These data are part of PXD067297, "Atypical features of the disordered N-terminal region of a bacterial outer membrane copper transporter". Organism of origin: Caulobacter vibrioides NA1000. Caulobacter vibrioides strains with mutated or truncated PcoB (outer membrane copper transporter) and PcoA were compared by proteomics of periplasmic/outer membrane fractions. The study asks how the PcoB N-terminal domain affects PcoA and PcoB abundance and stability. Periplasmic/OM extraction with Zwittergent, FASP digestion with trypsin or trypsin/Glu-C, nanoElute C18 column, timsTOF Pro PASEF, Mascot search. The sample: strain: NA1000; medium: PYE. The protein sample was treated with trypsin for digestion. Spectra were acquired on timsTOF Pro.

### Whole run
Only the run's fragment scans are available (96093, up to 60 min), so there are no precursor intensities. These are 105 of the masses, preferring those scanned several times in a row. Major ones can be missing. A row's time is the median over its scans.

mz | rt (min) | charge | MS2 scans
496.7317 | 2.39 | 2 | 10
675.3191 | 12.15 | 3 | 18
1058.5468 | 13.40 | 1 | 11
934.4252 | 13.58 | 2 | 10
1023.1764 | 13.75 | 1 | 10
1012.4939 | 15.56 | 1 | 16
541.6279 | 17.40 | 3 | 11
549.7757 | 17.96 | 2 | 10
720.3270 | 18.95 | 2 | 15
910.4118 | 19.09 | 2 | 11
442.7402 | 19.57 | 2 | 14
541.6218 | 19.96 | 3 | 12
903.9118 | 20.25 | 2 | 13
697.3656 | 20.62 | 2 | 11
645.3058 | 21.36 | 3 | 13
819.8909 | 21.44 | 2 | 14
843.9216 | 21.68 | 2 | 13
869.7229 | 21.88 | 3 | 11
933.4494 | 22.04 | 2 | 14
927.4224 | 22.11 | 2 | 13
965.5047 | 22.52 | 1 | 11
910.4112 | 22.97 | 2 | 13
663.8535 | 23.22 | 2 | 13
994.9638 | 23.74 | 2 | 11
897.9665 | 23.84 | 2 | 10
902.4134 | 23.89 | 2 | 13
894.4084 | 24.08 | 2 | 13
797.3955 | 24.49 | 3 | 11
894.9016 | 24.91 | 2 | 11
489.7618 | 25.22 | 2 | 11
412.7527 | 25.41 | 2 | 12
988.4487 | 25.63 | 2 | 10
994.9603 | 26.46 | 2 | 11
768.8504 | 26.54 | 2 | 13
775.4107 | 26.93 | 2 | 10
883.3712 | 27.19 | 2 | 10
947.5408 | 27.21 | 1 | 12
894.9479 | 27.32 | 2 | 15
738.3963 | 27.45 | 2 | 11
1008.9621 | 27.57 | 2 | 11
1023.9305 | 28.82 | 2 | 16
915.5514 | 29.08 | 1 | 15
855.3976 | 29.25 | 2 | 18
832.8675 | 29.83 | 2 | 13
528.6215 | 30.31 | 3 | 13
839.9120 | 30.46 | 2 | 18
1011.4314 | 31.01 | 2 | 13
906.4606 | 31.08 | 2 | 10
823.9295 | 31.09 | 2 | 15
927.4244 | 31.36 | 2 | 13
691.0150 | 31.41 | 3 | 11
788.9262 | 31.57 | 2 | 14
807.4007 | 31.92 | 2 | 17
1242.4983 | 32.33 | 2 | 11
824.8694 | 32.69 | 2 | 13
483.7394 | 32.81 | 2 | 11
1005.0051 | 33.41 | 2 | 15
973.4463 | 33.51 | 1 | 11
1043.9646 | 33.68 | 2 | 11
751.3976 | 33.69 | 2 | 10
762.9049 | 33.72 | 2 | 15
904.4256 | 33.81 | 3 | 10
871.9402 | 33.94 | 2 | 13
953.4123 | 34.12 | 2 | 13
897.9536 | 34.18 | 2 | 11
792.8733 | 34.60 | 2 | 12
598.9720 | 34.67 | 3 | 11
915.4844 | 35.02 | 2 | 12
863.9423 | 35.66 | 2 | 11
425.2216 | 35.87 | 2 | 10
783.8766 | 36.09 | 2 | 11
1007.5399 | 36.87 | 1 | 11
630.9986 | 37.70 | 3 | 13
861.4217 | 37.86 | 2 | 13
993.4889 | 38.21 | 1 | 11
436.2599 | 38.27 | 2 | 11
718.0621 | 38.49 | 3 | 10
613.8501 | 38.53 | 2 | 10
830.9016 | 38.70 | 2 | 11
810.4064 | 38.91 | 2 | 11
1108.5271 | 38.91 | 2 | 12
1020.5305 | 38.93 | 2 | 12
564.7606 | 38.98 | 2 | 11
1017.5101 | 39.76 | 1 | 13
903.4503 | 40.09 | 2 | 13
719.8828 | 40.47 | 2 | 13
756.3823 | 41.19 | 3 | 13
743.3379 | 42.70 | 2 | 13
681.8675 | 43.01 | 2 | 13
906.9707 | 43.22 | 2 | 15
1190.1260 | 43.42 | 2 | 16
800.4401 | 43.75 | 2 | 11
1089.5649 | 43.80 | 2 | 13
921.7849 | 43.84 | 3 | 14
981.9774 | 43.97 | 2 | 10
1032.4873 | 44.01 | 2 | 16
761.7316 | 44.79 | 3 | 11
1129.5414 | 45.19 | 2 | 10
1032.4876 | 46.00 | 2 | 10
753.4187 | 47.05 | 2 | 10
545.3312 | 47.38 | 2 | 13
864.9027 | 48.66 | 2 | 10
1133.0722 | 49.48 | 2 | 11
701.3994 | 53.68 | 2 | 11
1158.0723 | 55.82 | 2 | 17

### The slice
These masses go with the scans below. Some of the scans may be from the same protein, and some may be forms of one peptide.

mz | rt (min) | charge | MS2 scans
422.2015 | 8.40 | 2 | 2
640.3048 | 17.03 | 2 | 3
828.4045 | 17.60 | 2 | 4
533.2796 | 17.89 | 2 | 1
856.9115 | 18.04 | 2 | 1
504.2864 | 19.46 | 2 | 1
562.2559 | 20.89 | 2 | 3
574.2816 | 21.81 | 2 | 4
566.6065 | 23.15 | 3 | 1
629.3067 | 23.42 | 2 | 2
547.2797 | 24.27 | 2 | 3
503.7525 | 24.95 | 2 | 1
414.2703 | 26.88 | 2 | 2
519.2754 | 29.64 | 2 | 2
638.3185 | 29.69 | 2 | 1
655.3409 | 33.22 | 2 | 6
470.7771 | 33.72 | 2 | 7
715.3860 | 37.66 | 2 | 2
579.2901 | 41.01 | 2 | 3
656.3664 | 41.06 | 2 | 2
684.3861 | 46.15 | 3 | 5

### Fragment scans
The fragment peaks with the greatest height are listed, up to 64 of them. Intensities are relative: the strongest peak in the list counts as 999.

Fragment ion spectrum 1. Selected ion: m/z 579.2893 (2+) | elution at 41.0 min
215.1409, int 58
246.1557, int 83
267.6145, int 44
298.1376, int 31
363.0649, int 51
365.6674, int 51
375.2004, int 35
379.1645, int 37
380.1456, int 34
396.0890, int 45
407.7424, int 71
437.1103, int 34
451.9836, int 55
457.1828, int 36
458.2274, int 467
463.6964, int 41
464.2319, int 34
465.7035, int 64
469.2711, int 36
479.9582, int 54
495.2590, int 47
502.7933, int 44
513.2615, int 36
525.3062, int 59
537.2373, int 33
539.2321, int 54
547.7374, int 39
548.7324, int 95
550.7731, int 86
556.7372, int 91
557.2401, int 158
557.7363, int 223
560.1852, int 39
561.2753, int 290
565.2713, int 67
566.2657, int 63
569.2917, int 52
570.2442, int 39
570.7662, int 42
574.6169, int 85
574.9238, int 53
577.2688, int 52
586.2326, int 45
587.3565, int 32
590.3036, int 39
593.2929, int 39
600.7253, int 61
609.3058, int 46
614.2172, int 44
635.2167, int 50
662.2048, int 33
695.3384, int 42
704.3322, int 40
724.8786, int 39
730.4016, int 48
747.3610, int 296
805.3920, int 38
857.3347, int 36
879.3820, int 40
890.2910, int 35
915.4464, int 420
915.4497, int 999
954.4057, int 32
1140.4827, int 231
Peptide: EIPAWWEAR
Confidence: 0.99
Marked peaks:
  458.2274 y7++
  915.4464 y7
  747.3610 y5
  561.2753 y4
  246.1557 y2
  215.1409 a2
  365.6674 y5-NH3++
  570.7662 prec-NH3++
  375.2004 y3

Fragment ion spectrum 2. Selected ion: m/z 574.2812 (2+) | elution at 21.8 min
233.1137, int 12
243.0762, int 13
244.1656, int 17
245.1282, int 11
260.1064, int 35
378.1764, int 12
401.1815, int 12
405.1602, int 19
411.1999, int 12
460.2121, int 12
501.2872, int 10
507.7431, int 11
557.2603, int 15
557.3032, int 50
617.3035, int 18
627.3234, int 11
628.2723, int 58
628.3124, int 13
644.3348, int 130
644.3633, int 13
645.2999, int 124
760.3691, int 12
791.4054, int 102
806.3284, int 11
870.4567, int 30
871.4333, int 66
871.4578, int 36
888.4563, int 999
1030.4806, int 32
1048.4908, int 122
Peptide: VC(+57.02)PFSGANAPK
Confidence: 0.99
Marked peaks:
  888.4563 y9
  644.3348 y7
  1048.4908 y10
  791.4054 y8
  871.4333 y9-NH3
  557.3032 y6
  260.1064 b2
  1030.4806 y10-H2O
  870.4567 y9-H2O
  405.1602 internal-C(+57.02)PF
  244.1656 y2
  245.1282 internal-PF

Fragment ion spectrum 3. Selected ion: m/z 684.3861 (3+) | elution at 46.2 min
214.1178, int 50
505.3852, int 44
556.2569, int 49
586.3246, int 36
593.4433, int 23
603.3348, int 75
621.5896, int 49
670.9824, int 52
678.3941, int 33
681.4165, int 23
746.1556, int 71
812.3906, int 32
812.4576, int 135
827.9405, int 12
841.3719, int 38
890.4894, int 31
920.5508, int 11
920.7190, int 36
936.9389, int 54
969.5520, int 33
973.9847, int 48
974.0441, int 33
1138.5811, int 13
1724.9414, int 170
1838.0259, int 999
Peptide: NVLTPRPETEVIVDEVLK
Confidence: 0.90
Marked peaks:
  1838.0259 y16
  1724.9414 y15
  812.4576 y14++
  603.3348 y5
  214.1178 b2
  556.2569 internal-PETEV

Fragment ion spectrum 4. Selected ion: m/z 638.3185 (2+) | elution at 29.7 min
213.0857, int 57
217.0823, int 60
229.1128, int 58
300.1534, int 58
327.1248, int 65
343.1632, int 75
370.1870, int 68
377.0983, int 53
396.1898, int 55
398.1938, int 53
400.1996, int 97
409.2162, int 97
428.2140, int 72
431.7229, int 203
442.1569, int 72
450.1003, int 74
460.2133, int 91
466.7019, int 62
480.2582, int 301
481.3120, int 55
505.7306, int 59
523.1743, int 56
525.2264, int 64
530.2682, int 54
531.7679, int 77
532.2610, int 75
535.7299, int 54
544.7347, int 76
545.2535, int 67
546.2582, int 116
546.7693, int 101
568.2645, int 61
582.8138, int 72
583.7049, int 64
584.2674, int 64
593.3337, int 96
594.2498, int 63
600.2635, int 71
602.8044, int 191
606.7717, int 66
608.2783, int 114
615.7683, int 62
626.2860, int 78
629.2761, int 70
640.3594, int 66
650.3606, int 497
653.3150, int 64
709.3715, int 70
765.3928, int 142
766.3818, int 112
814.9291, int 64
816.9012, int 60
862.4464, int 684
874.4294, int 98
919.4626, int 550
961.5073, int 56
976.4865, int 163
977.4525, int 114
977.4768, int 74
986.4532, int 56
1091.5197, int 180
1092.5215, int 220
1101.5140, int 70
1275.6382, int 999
Peptide: ALDGGPDGLAAYR
Confidence: 0.99
Marked peaks:
  1275.6382 prec
  862.4464 y8
  919.4626 y9
  650.3606 y6
  480.2582 y4
  1092.5215 y11 13C
  431.7229 y8++
  602.8044 y12++
  1091.5197 y11
  976.4865 y10
  765.3928 y7
  546.2582 y11++
  608.2783 b7-H2O
  409.2162 y3
  593.3337 y5
  626.2860 b7
  343.1632 internal-LDGG
  1101.5140 b12
  300.1534 b3
  213.0857 internal-PD
  396.1898 b5-H2O

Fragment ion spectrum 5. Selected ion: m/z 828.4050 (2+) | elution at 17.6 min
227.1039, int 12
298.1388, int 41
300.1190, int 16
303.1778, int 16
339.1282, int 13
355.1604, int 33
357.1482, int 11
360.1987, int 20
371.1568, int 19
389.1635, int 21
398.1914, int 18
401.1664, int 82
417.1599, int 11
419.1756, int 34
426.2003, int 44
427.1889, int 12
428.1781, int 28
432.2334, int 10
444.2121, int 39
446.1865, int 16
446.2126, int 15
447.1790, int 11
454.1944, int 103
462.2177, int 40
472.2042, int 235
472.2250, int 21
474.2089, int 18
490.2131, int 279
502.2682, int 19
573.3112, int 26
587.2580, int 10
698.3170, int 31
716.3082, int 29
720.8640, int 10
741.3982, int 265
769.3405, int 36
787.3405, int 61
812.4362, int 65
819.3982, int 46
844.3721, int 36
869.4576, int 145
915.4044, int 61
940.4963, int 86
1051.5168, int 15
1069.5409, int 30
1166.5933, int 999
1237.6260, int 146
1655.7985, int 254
Peptide: TDTTAPEAGAPAAAAGGAR
Confidence: 0.99
Marked peaks:
  1166.5933 y14
  490.2131 b5
  741.3982 y9
  1655.7985 prec
  472.2042 b5-H2O
  1237.6260 y15
  869.4576 y11
  940.4963 y12
  401.1664 b4-H2O
  812.4362 y10
  787.3405 b8
  915.4044 b10
  819.3982 prec-H2O++
  426.2003 internal-PEAGA
  298.1388 internal-APE
  462.2177 a5
  769.3405 b8-H2O
  844.3721 b9
  419.1756 b4
  355.1604 internal-PEAG
  1069.5409 y13
  716.3082 b7
  573.3112 y7
  389.1635 internal-DTTA
  360.1987 y4
  502.2682 y6
  303.1778 y3
  300.1190 b3-H2O
  1051.5168 y13-H2O
  227.1039 internal-PE
  587.2580 b6

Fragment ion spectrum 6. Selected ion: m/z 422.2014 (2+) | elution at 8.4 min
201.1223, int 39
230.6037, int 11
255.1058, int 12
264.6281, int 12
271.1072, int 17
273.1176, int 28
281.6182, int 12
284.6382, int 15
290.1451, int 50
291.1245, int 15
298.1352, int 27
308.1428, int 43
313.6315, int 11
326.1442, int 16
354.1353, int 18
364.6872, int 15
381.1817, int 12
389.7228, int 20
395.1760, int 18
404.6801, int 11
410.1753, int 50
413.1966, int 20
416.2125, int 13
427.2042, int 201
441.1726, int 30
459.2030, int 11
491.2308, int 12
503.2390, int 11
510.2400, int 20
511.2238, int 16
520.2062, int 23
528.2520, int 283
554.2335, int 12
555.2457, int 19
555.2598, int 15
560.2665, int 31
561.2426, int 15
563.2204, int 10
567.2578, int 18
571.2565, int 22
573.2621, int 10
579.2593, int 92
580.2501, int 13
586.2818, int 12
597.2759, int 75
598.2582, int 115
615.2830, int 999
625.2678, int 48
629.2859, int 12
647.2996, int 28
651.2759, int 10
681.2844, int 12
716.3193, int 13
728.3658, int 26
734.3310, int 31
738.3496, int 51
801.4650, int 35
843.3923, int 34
Peptide: DLSTHDR
Confidence: 0.99
Marked peaks:
  615.2830 y5
  528.2520 y4
  427.2042 y3
  598.2582 y5-NH3
  597.2759 y5-H2O
  290.1451 y2
  410.1753 y3-NH3
  308.1428 y5++
  201.1223 a2
  843.3923 prec
  441.1726 internal-STHD
  273.1176 y2-NH3
  298.1352 b3-H2O
  728.3658 y6
  510.2400 y4-H2O
  413.1966 prec-H2O++
  326.1442 internal-STH
  511.2238 y4-NH3
  364.6872 y6++
  264.6281 y4++
  651.2759 b6-H2O

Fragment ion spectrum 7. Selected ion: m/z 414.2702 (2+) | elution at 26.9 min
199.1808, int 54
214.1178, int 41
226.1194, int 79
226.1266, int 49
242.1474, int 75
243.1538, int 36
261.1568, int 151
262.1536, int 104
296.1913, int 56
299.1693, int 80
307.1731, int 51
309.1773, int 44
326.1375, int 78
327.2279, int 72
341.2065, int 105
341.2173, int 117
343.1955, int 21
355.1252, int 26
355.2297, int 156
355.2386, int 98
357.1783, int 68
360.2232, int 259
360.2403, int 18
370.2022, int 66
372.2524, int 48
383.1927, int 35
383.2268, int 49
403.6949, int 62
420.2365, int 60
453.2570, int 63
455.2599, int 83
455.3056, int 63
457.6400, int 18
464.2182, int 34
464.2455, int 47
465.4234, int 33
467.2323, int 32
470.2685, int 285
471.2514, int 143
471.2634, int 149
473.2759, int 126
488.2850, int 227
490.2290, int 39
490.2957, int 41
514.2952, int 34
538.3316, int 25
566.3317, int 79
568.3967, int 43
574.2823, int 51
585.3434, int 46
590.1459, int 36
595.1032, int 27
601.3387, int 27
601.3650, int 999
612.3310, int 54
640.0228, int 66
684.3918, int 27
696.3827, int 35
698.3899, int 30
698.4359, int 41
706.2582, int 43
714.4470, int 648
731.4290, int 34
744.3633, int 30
Peptide: ILLQVNK
Confidence: 0.99
Marked peaks:
  601.3650 y5
  714.4470 y6
  470.2685 y4-H2O
  360.2232 y3
  488.2850 y4
  261.1568 y2
  471.2514 y4-NH3
  341.2173 internal-LQV
  455.2599 internal-LQVN
  242.1474 internal-LQ
  199.1808 a2
  214.1178 internal-VN
  343.1955 y3-NH3

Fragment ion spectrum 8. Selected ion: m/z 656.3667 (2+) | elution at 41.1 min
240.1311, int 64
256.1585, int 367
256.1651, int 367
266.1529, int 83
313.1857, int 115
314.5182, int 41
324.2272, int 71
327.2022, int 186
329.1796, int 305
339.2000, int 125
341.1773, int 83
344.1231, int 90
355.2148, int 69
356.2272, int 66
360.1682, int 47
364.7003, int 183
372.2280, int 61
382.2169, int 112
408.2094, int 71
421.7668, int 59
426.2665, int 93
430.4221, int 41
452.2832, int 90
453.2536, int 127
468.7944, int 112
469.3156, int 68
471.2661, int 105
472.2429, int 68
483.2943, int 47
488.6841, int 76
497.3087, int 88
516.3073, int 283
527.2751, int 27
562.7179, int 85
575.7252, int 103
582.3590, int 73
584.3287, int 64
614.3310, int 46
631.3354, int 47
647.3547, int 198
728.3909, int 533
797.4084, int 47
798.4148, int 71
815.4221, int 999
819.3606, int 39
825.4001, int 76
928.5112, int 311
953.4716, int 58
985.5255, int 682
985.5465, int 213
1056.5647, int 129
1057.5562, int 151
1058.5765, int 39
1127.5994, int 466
Peptide: AIAAGLSPDLLDR
Confidence: 0.99
Marked peaks:
  815.4221 y7
  985.5255 y9
  728.3909 y6
  1127.5994 y11
  256.1651 b3
  928.5112 y8
  329.1796 internal-AGLS
  516.3073 y4
  647.3547 prec-H2O++
  327.2022 b4
  364.7003 y6++
  1056.5647 y10
  313.1857 internal-IAAG
  497.3087 b6
  408.2094 y7++
  584.3287 b7
  631.3354 y5
  797.4084 y7-H2O

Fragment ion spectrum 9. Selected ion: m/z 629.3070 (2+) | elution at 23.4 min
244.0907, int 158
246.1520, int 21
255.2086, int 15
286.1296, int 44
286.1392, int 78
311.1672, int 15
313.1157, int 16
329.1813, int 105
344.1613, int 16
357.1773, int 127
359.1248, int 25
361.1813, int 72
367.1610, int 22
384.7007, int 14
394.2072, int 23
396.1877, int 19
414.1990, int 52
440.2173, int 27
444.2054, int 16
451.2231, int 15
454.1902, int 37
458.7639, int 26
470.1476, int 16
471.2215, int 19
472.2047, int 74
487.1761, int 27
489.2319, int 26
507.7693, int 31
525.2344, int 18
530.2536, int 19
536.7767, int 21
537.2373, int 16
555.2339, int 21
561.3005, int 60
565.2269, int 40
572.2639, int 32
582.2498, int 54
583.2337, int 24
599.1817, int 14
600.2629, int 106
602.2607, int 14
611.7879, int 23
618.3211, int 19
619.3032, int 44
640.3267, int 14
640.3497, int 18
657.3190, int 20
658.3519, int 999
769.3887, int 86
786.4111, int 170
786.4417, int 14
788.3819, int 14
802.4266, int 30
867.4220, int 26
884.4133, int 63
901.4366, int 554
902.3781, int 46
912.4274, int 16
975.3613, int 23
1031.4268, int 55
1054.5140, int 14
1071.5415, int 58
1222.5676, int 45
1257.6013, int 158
Peptide: DAGIDQPSIDAR
Confidence: 0.99
Marked peaks:
  658.3519 y6
  901.4366 y8
  786.4111 y7
  1257.6013 prec
  244.0907 b3
  357.1773 b4
  600.2629 b6
  329.1813 a4
  769.3887 y7-NH3
  286.1392 internal-GID
  472.2047 b5
  361.1813 y3
  884.4133 y8-NH3
  561.3005 y5
  1071.5415 y10
  582.2498 b6-H2O
  414.1990 internal-GIDQ
  454.1902 b5-H2O
  572.2639 a6
  507.7693 y9++
  583.2337 b6-NH3
  640.3497 y6-H2O
  344.1613 y3-NH3
  451.2231 y8++
  384.7007 y7-H2O++
  1054.5140 y10-NH3

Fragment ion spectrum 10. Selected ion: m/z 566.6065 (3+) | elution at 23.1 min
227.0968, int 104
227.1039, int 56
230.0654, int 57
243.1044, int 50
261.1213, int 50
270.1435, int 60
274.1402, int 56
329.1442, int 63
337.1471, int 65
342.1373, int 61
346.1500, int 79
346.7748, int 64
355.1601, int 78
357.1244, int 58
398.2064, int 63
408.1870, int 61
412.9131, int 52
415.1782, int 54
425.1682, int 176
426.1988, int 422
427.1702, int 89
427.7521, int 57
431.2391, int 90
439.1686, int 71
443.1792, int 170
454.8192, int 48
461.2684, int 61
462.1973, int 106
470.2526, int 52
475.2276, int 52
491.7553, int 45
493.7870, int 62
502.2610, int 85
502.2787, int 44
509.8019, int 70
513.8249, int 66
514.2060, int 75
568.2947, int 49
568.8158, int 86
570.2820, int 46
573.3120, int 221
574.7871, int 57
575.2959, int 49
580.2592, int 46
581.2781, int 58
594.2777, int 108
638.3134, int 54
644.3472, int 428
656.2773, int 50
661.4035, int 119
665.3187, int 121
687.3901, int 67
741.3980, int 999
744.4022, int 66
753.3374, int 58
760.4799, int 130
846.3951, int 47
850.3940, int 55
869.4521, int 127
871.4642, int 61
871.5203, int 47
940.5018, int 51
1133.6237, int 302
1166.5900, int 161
Compared with scan 5, this peptide measures about 42.00 Da heavier. The peaks in common include that scan's y6, y7, y9, y11, y12 and y14.
Peptide: (+42.01)-TDTTAPEAGAPAAAAGGAR
Confidence: 0.90
Marked peaks:
  741.3980 y9
  644.3472 y8
  426.1988 internal-PEAGA
  573.3120 y7
  443.1792 b4-H2O
  1166.5900 y14
  869.4521 y11
  431.2391 y5
  355.1601 internal-PEAG
  514.2060 b5-H2O
  329.1442 internal-EAGA
  398.2064 y10-NH3++
  270.1435 internal-TAP
  574.7871 y14-H2O++
  274.1402 internal-TTA
  940.5018 y12
  575.2959 y14-NH3++
  502.2787 y6

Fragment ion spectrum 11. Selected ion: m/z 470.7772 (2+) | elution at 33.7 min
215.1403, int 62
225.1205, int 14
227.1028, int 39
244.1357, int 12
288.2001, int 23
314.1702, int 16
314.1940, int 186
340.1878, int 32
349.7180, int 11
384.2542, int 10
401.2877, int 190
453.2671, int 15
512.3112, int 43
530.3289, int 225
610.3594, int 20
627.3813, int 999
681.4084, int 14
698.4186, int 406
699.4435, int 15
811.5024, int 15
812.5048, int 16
Peptide: ELAPEILR
Confidence: 0.99
Marked peaks:
  627.3813 y5
  698.4186 y6
  530.3289 y4
  401.2877 y3
  314.1940 y5++
  215.1403 a2
  227.1028 internal-PE
  340.1878 internal-PEI
  288.2001 y2
  610.3594 y5-NH3
  314.1702 b3
  453.2671 internal-PEIL
  811.5024 y7
  225.1205 b2-H2O

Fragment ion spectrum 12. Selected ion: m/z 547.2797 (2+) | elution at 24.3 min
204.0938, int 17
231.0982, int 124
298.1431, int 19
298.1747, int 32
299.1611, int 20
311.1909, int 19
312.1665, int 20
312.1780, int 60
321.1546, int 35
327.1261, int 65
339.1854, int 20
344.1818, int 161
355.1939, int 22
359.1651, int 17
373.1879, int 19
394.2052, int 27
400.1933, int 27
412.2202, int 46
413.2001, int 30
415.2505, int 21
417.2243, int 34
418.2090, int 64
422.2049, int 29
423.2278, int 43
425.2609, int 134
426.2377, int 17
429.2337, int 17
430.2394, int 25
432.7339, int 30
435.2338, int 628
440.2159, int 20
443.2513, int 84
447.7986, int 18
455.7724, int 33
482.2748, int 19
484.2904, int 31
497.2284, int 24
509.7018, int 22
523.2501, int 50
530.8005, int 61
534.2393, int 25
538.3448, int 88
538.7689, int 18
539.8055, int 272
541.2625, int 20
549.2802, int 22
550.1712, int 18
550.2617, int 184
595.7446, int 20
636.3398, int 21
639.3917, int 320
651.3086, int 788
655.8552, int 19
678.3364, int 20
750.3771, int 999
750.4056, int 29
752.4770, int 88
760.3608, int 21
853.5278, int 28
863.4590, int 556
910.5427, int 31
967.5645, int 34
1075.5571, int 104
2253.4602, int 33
Peptide: TEIVTDPYR
Confidence: 0.99
Marked peaks:
  750.3771 y6
  651.3086 y5
  435.2338 y3
  863.4590 y7
  550.2617 y4
  344.1818 b3
  231.0982 b2
  443.2513 b4
  418.2090 y3-NH3
  423.2278 y7-H2O++
  321.1546 y2-NH3
  417.2243 y3-H2O
  413.2001 internal-VTDP
  538.7689 prec-NH3++
  429.2337 internal-IVTD

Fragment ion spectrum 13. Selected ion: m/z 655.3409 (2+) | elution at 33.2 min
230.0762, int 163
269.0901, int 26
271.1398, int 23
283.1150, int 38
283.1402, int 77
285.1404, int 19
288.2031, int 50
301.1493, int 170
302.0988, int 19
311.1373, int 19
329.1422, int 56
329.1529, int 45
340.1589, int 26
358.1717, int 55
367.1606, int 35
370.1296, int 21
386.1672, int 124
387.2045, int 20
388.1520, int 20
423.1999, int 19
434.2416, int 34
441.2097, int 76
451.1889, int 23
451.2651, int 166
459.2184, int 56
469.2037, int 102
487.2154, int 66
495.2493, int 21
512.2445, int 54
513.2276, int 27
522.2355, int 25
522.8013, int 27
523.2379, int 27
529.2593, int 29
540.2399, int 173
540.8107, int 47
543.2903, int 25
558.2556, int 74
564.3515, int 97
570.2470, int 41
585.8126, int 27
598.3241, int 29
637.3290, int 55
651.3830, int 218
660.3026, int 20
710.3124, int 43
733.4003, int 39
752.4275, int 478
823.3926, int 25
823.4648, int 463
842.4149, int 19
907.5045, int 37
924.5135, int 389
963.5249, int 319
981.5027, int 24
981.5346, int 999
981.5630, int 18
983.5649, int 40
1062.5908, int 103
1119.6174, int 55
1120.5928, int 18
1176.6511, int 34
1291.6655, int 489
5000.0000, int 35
Peptide: not identified
Some peaks fit a peptide that may have been co-isolated: NGGVGTATSLYIR (2+, m/z 654.85): y2 288.2031, y3 451.2651, y4 564.3515, y5 651.3830, y6 752.4275, y7 823.4648, y8 924.5135, y9 981.5346

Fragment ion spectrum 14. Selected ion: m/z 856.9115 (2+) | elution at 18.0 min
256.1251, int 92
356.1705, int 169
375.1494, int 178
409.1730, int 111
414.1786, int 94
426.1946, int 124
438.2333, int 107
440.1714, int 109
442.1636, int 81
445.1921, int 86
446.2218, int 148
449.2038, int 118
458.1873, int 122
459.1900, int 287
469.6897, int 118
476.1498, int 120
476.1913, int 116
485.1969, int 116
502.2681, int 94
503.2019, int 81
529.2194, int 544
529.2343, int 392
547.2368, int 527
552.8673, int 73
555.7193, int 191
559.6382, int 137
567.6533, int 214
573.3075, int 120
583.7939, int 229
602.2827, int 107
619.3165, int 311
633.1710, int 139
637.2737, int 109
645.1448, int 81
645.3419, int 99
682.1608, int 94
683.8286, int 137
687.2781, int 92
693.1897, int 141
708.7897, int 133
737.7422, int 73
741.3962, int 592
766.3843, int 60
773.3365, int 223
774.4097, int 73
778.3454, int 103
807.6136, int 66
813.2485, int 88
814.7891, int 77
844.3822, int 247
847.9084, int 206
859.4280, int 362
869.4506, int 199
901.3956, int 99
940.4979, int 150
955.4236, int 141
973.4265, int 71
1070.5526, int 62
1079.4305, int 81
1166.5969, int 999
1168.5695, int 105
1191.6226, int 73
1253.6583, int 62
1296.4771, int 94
Relative to scan 5, this peptide measures about 57.01 Da heavier. Shared peaks include scan 5's y6, y7, y9, y11, y12 and y14. Shifted by that mass: scan 5's b4 to 476.1913, b5 to 547.2368, b7 to 773.3365, b9 to 901.3956.
Peptide: (+57.02)-TDTTAPEAGAPAAAAGGAR
Confidence: 0.75
Marked peaks:
  1166.5969 y14
  741.3962 y9
  529.2194 b5-H2O
  547.2368 b5
  619.3165 y15++
  844.3822 b8
  583.7939 y14++
  773.3365 b7
  847.9084 prec-H2O++
  869.4506 y11
  375.1494 b3
  940.4979 y12
  426.1946 internal-PEAGA
  458.1873 b4-H2O
  573.3075 y7
  476.1913 b4
  901.3956 b9
  502.2681 y6

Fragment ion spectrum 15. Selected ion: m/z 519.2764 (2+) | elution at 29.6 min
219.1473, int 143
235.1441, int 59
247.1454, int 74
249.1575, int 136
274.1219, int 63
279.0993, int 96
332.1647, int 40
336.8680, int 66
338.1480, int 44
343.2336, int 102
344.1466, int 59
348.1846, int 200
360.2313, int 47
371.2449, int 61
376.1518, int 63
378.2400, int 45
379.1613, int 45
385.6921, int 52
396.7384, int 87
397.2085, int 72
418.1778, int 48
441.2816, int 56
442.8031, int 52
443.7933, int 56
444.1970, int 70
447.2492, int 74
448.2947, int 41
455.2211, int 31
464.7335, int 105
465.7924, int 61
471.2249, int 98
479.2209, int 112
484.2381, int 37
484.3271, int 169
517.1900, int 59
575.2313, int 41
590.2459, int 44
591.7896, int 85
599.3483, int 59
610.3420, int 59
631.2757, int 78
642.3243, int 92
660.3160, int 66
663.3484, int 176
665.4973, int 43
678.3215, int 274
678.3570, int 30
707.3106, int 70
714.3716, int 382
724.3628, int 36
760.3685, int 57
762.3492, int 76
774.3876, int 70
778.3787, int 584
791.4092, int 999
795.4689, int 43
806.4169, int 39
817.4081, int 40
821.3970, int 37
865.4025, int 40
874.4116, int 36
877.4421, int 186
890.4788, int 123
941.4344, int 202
Peptide: FVLC(+57.02)AVSNK
Confidence: 0.99
Marked peaks:
  791.4092 y7
  678.3215 y6
  348.1846 y3
  219.1473 a2
  890.4788 y8
  247.1454 b2
  447.2492 y4
  774.3876 y7-NH3
  660.3160 y6-H2O
  418.1778 internal-C(+57.02)AVS
  360.2313 b3
  874.4116 b8-NH3

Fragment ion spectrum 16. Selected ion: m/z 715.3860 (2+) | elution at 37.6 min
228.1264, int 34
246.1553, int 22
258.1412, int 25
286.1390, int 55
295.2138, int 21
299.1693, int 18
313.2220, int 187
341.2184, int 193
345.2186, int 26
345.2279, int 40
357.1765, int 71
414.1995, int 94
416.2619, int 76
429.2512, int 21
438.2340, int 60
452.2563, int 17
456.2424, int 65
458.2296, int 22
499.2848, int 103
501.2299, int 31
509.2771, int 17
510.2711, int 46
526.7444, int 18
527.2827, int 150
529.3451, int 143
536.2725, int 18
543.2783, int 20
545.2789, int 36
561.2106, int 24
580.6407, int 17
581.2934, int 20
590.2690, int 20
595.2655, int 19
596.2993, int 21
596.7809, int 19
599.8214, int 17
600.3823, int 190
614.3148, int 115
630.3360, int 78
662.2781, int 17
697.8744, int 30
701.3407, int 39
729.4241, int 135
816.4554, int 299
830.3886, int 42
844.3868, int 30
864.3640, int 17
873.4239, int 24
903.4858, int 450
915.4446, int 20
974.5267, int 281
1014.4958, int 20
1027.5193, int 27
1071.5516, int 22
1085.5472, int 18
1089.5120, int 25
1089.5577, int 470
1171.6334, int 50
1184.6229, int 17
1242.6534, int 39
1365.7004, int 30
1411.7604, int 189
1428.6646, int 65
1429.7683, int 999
Peptide: GLGIDASSEALAVAR
Confidence: 0.99
Marked peaks:
  1429.7683 prec
  1089.5577 y11
  903.4858 y9
  816.4554 y8
  974.5267 y10
  341.2184 b4
  600.3823 y6
  313.2220 a4
  527.2827 b6
  529.3451 y5
  729.4241 y7
  614.3148 b7
  499.2848 a6
  630.3360 y13++
  416.2619 y4
  357.1765 internal-GIDA
  456.2424 b5
  438.2340 b5-H2O
  286.1390 internal-GID
  830.3886 b9
  345.2279 y3
  701.3407 b8
  545.2789 y11++
  1071.5516 y11-H2O
  246.1553 y2
  596.2993 b7-H2O
  1014.4958 b11
  536.2725 y11-H2O++
  1085.5472 b12
  509.2771 b6-H2O
  1184.6229 b13

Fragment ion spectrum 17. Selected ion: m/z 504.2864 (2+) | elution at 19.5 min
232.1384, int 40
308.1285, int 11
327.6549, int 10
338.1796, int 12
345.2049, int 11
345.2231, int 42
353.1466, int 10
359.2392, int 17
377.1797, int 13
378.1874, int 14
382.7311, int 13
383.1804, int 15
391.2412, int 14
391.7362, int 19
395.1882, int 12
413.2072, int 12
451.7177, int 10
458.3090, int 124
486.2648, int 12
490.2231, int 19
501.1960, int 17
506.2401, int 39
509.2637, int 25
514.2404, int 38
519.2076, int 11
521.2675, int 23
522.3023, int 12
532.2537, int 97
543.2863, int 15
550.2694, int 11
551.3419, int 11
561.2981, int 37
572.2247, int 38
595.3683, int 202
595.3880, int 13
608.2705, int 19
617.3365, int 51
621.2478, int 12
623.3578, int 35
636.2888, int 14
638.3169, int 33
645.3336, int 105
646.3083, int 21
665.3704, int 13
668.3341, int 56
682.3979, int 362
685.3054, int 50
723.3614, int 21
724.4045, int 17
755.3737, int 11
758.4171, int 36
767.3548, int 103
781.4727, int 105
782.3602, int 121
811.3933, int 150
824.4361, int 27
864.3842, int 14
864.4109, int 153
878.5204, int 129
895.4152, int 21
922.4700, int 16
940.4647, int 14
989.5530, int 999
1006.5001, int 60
Peptide: EPVSHIIGR
Confidence: 0.99
Marked peaks:
  682.3979 y6
  595.3683 y5
  878.5204 y8
  458.3090 y4
  781.4727 y7
  645.3336 b6-H2O
  532.2537 b5-H2O
  345.2231 y3
  232.1384 y2
  758.4171 b7-H2O
  391.2412 y7++
  382.7311 y7-NH3++
  665.3704 y6-NH3
  395.1882 b4-H2O
  413.2072 b4
  550.2694 b5

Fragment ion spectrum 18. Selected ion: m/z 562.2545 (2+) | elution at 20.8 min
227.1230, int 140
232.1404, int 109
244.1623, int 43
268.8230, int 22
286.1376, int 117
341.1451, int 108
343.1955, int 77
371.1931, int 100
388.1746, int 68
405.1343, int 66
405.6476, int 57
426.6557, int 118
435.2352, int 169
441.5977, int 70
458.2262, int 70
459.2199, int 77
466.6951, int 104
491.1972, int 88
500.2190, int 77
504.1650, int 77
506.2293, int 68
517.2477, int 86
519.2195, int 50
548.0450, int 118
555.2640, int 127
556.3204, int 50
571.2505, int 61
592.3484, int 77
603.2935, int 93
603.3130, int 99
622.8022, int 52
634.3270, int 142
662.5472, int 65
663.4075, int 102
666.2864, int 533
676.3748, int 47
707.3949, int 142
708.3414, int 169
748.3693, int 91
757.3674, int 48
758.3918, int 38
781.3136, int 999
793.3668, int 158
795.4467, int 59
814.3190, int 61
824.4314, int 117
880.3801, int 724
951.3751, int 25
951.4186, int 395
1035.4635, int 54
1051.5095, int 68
Peptide: ATAVDFDGDGR
Confidence: 0.99
Marked peaks:
  781.3136 y7
  880.3801 y8
  666.2864 y6
  951.4186 y9
  232.1404 y2
  343.1955 b4
  458.2262 b5
  519.2195 y5

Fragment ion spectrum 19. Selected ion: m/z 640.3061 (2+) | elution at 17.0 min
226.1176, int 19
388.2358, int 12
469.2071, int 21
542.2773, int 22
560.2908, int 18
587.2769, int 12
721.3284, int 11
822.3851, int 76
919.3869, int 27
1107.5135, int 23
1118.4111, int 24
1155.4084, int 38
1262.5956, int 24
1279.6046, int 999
Against scan 18, this peptide measures about 156.10 Da heavier. Shifted by that mass: that scan's y2 to 388.2358 (y3 here), y6 to 822.3851 (y7 here), y9 to 1107.5135 (y10 here).
Peptide: ATAVDFDGDGRR
Confidence: 0.90
Marked peaks:
  1279.6046 prec
  822.3851 y7
  919.3869 y8-H2O
  1107.5135 y10
  542.2773 y5-H2O
  469.2071 y8++
  226.1176 b3-H2O
  560.2908 y5
  388.2358 y3
  587.2769 b6-H2O

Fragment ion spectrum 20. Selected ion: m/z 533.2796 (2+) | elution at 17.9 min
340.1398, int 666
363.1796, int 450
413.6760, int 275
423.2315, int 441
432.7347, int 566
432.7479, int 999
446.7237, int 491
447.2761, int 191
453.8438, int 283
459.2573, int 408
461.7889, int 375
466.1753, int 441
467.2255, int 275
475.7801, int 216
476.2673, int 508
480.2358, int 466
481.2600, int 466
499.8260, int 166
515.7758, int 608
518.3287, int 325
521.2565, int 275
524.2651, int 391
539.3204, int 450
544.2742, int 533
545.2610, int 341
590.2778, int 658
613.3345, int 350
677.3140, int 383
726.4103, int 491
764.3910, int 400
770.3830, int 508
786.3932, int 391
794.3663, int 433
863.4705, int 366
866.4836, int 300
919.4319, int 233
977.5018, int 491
Peptide: AMHLHLTDK
Confidence: 0.99
Marked peaks:
  340.1398 b3
  590.2778 b5
  476.2673 y4
  726.4103 y6
  977.5018 y8-NH3
  363.1796 y3
  423.2315 y7-H2O++
  524.2651 prec-H2O++
  786.3932 b7-H2O
  863.4705 y7
  613.3345 y5
  919.4319 b8

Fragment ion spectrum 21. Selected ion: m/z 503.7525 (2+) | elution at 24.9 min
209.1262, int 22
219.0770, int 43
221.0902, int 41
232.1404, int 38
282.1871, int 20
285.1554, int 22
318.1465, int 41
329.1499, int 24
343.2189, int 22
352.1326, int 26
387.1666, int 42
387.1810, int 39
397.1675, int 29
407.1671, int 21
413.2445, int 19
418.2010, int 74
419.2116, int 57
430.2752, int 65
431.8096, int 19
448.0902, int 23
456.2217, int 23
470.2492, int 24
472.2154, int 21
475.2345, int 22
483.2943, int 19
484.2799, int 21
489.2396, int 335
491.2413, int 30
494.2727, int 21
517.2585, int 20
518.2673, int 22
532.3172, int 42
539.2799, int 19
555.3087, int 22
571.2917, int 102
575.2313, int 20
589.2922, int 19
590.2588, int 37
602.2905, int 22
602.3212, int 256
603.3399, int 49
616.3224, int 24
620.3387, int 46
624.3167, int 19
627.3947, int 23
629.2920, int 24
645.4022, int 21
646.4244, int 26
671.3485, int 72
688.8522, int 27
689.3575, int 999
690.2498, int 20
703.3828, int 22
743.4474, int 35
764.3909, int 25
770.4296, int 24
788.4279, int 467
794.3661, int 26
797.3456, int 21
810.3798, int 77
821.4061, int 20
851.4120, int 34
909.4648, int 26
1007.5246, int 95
Peptide: SMVSLAADGR
Confidence: 0.99
Marked peaks:
  689.3575 y7
  788.4279 y8
  489.2396 y5
  602.3212 y6
  571.2917 b6-H2O
  418.2010 y4
  671.3485 y7-H2O
  219.0770 b2
  387.1666 b4-H2O
  318.1465 b3
  232.1404 y2
  770.4296 y8-H2O
  518.2673 b5
  472.2154 y5-NH3
  589.2922 b6

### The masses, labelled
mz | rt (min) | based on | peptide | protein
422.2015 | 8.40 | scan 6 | DLSTHDR | prmC
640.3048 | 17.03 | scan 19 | ATAVDFDGDGRR | Membrane-bound lytic murein transglycosylase B (A0A0H3CBK3)
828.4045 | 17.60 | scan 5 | TDTTAPEAGAPAAAAGGAR | rpsR
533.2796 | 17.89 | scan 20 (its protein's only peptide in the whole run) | AMHLHLTDK | MarR/EmrR-family transcriptional regulator (A0A0H3C4H6) (rests on one peptide)
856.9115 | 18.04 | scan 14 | (+57.02)-TDTTAPEAGAPAAAAGGAR (uncertain) | rpsR, if the peptide is right
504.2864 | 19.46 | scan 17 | EPVSHIIGR | prmC
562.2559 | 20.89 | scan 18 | ATAVDFDGDGR | Membrane-bound lytic murein transglycosylase B (A0A0H3CBK3)
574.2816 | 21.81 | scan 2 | VC(+57.02)PFSGANAPK | rpsR
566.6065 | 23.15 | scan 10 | (+42.01)-TDTTAPEAGAPAAAAGGAR | rpsR
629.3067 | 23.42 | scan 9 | DAGIDQPSIDAR | prmC
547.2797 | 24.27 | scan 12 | TEIVTDPYR | prmC
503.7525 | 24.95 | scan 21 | SMVSLAADGR | Membrane-bound lytic murein transglycosylase B (A0A0H3CBK3)
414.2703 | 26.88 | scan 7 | ILLQVNK | prmC
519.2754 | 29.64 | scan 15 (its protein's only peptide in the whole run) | FVLC(+57.02)AVSNK | DUF2093 domain-containing protein (A0A0H3CA61) (rests on one peptide)
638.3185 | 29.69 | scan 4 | ALDGGPDGLAAYR | prmC
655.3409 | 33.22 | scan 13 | no label | -
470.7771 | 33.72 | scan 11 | ELAPEILR | prmC
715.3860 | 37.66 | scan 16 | GLGIDASSEALAVAR | prmC
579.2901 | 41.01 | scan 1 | EIPAWWEAR | Membrane-bound lytic murein transglycosylase B (A0A0H3CBK3)
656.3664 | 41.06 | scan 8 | AIAAGLSPDLLDR | Membrane-bound lytic murein transglycosylase B (A0A0H3CBK3)
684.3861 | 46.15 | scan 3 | NVLTPRPETEVIVDEVLK | prmC

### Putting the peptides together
- Scans 1, 8, 18, 19 and 21: 5 peptides of Membrane-bound lytic murein transglycosylase B (CCNA_03431, A0A0H3CBK3). These scans cover residues 70-82, 169-178, 224-235 and 283-291 of its 433 residues.
- Scans 2, 5 and 10: 2 peptides of Small ribosomal subunit protein bS18 (rpsR, B8GVN5). These scans cover residues 2-20 and 29-39 of its 92 residues. Scan 14 may belong here too.
- Scans 3, 4, 6, 7, 9, 11, 12, 16 and 17: 9 peptides of Release factor glutamine methyltransferase (prmC, Q9A9T7). These scans cover residues 18-29, 41-49, 70-78, 84-108, 141-155, 213-233 and 270-276 of its 289 residues.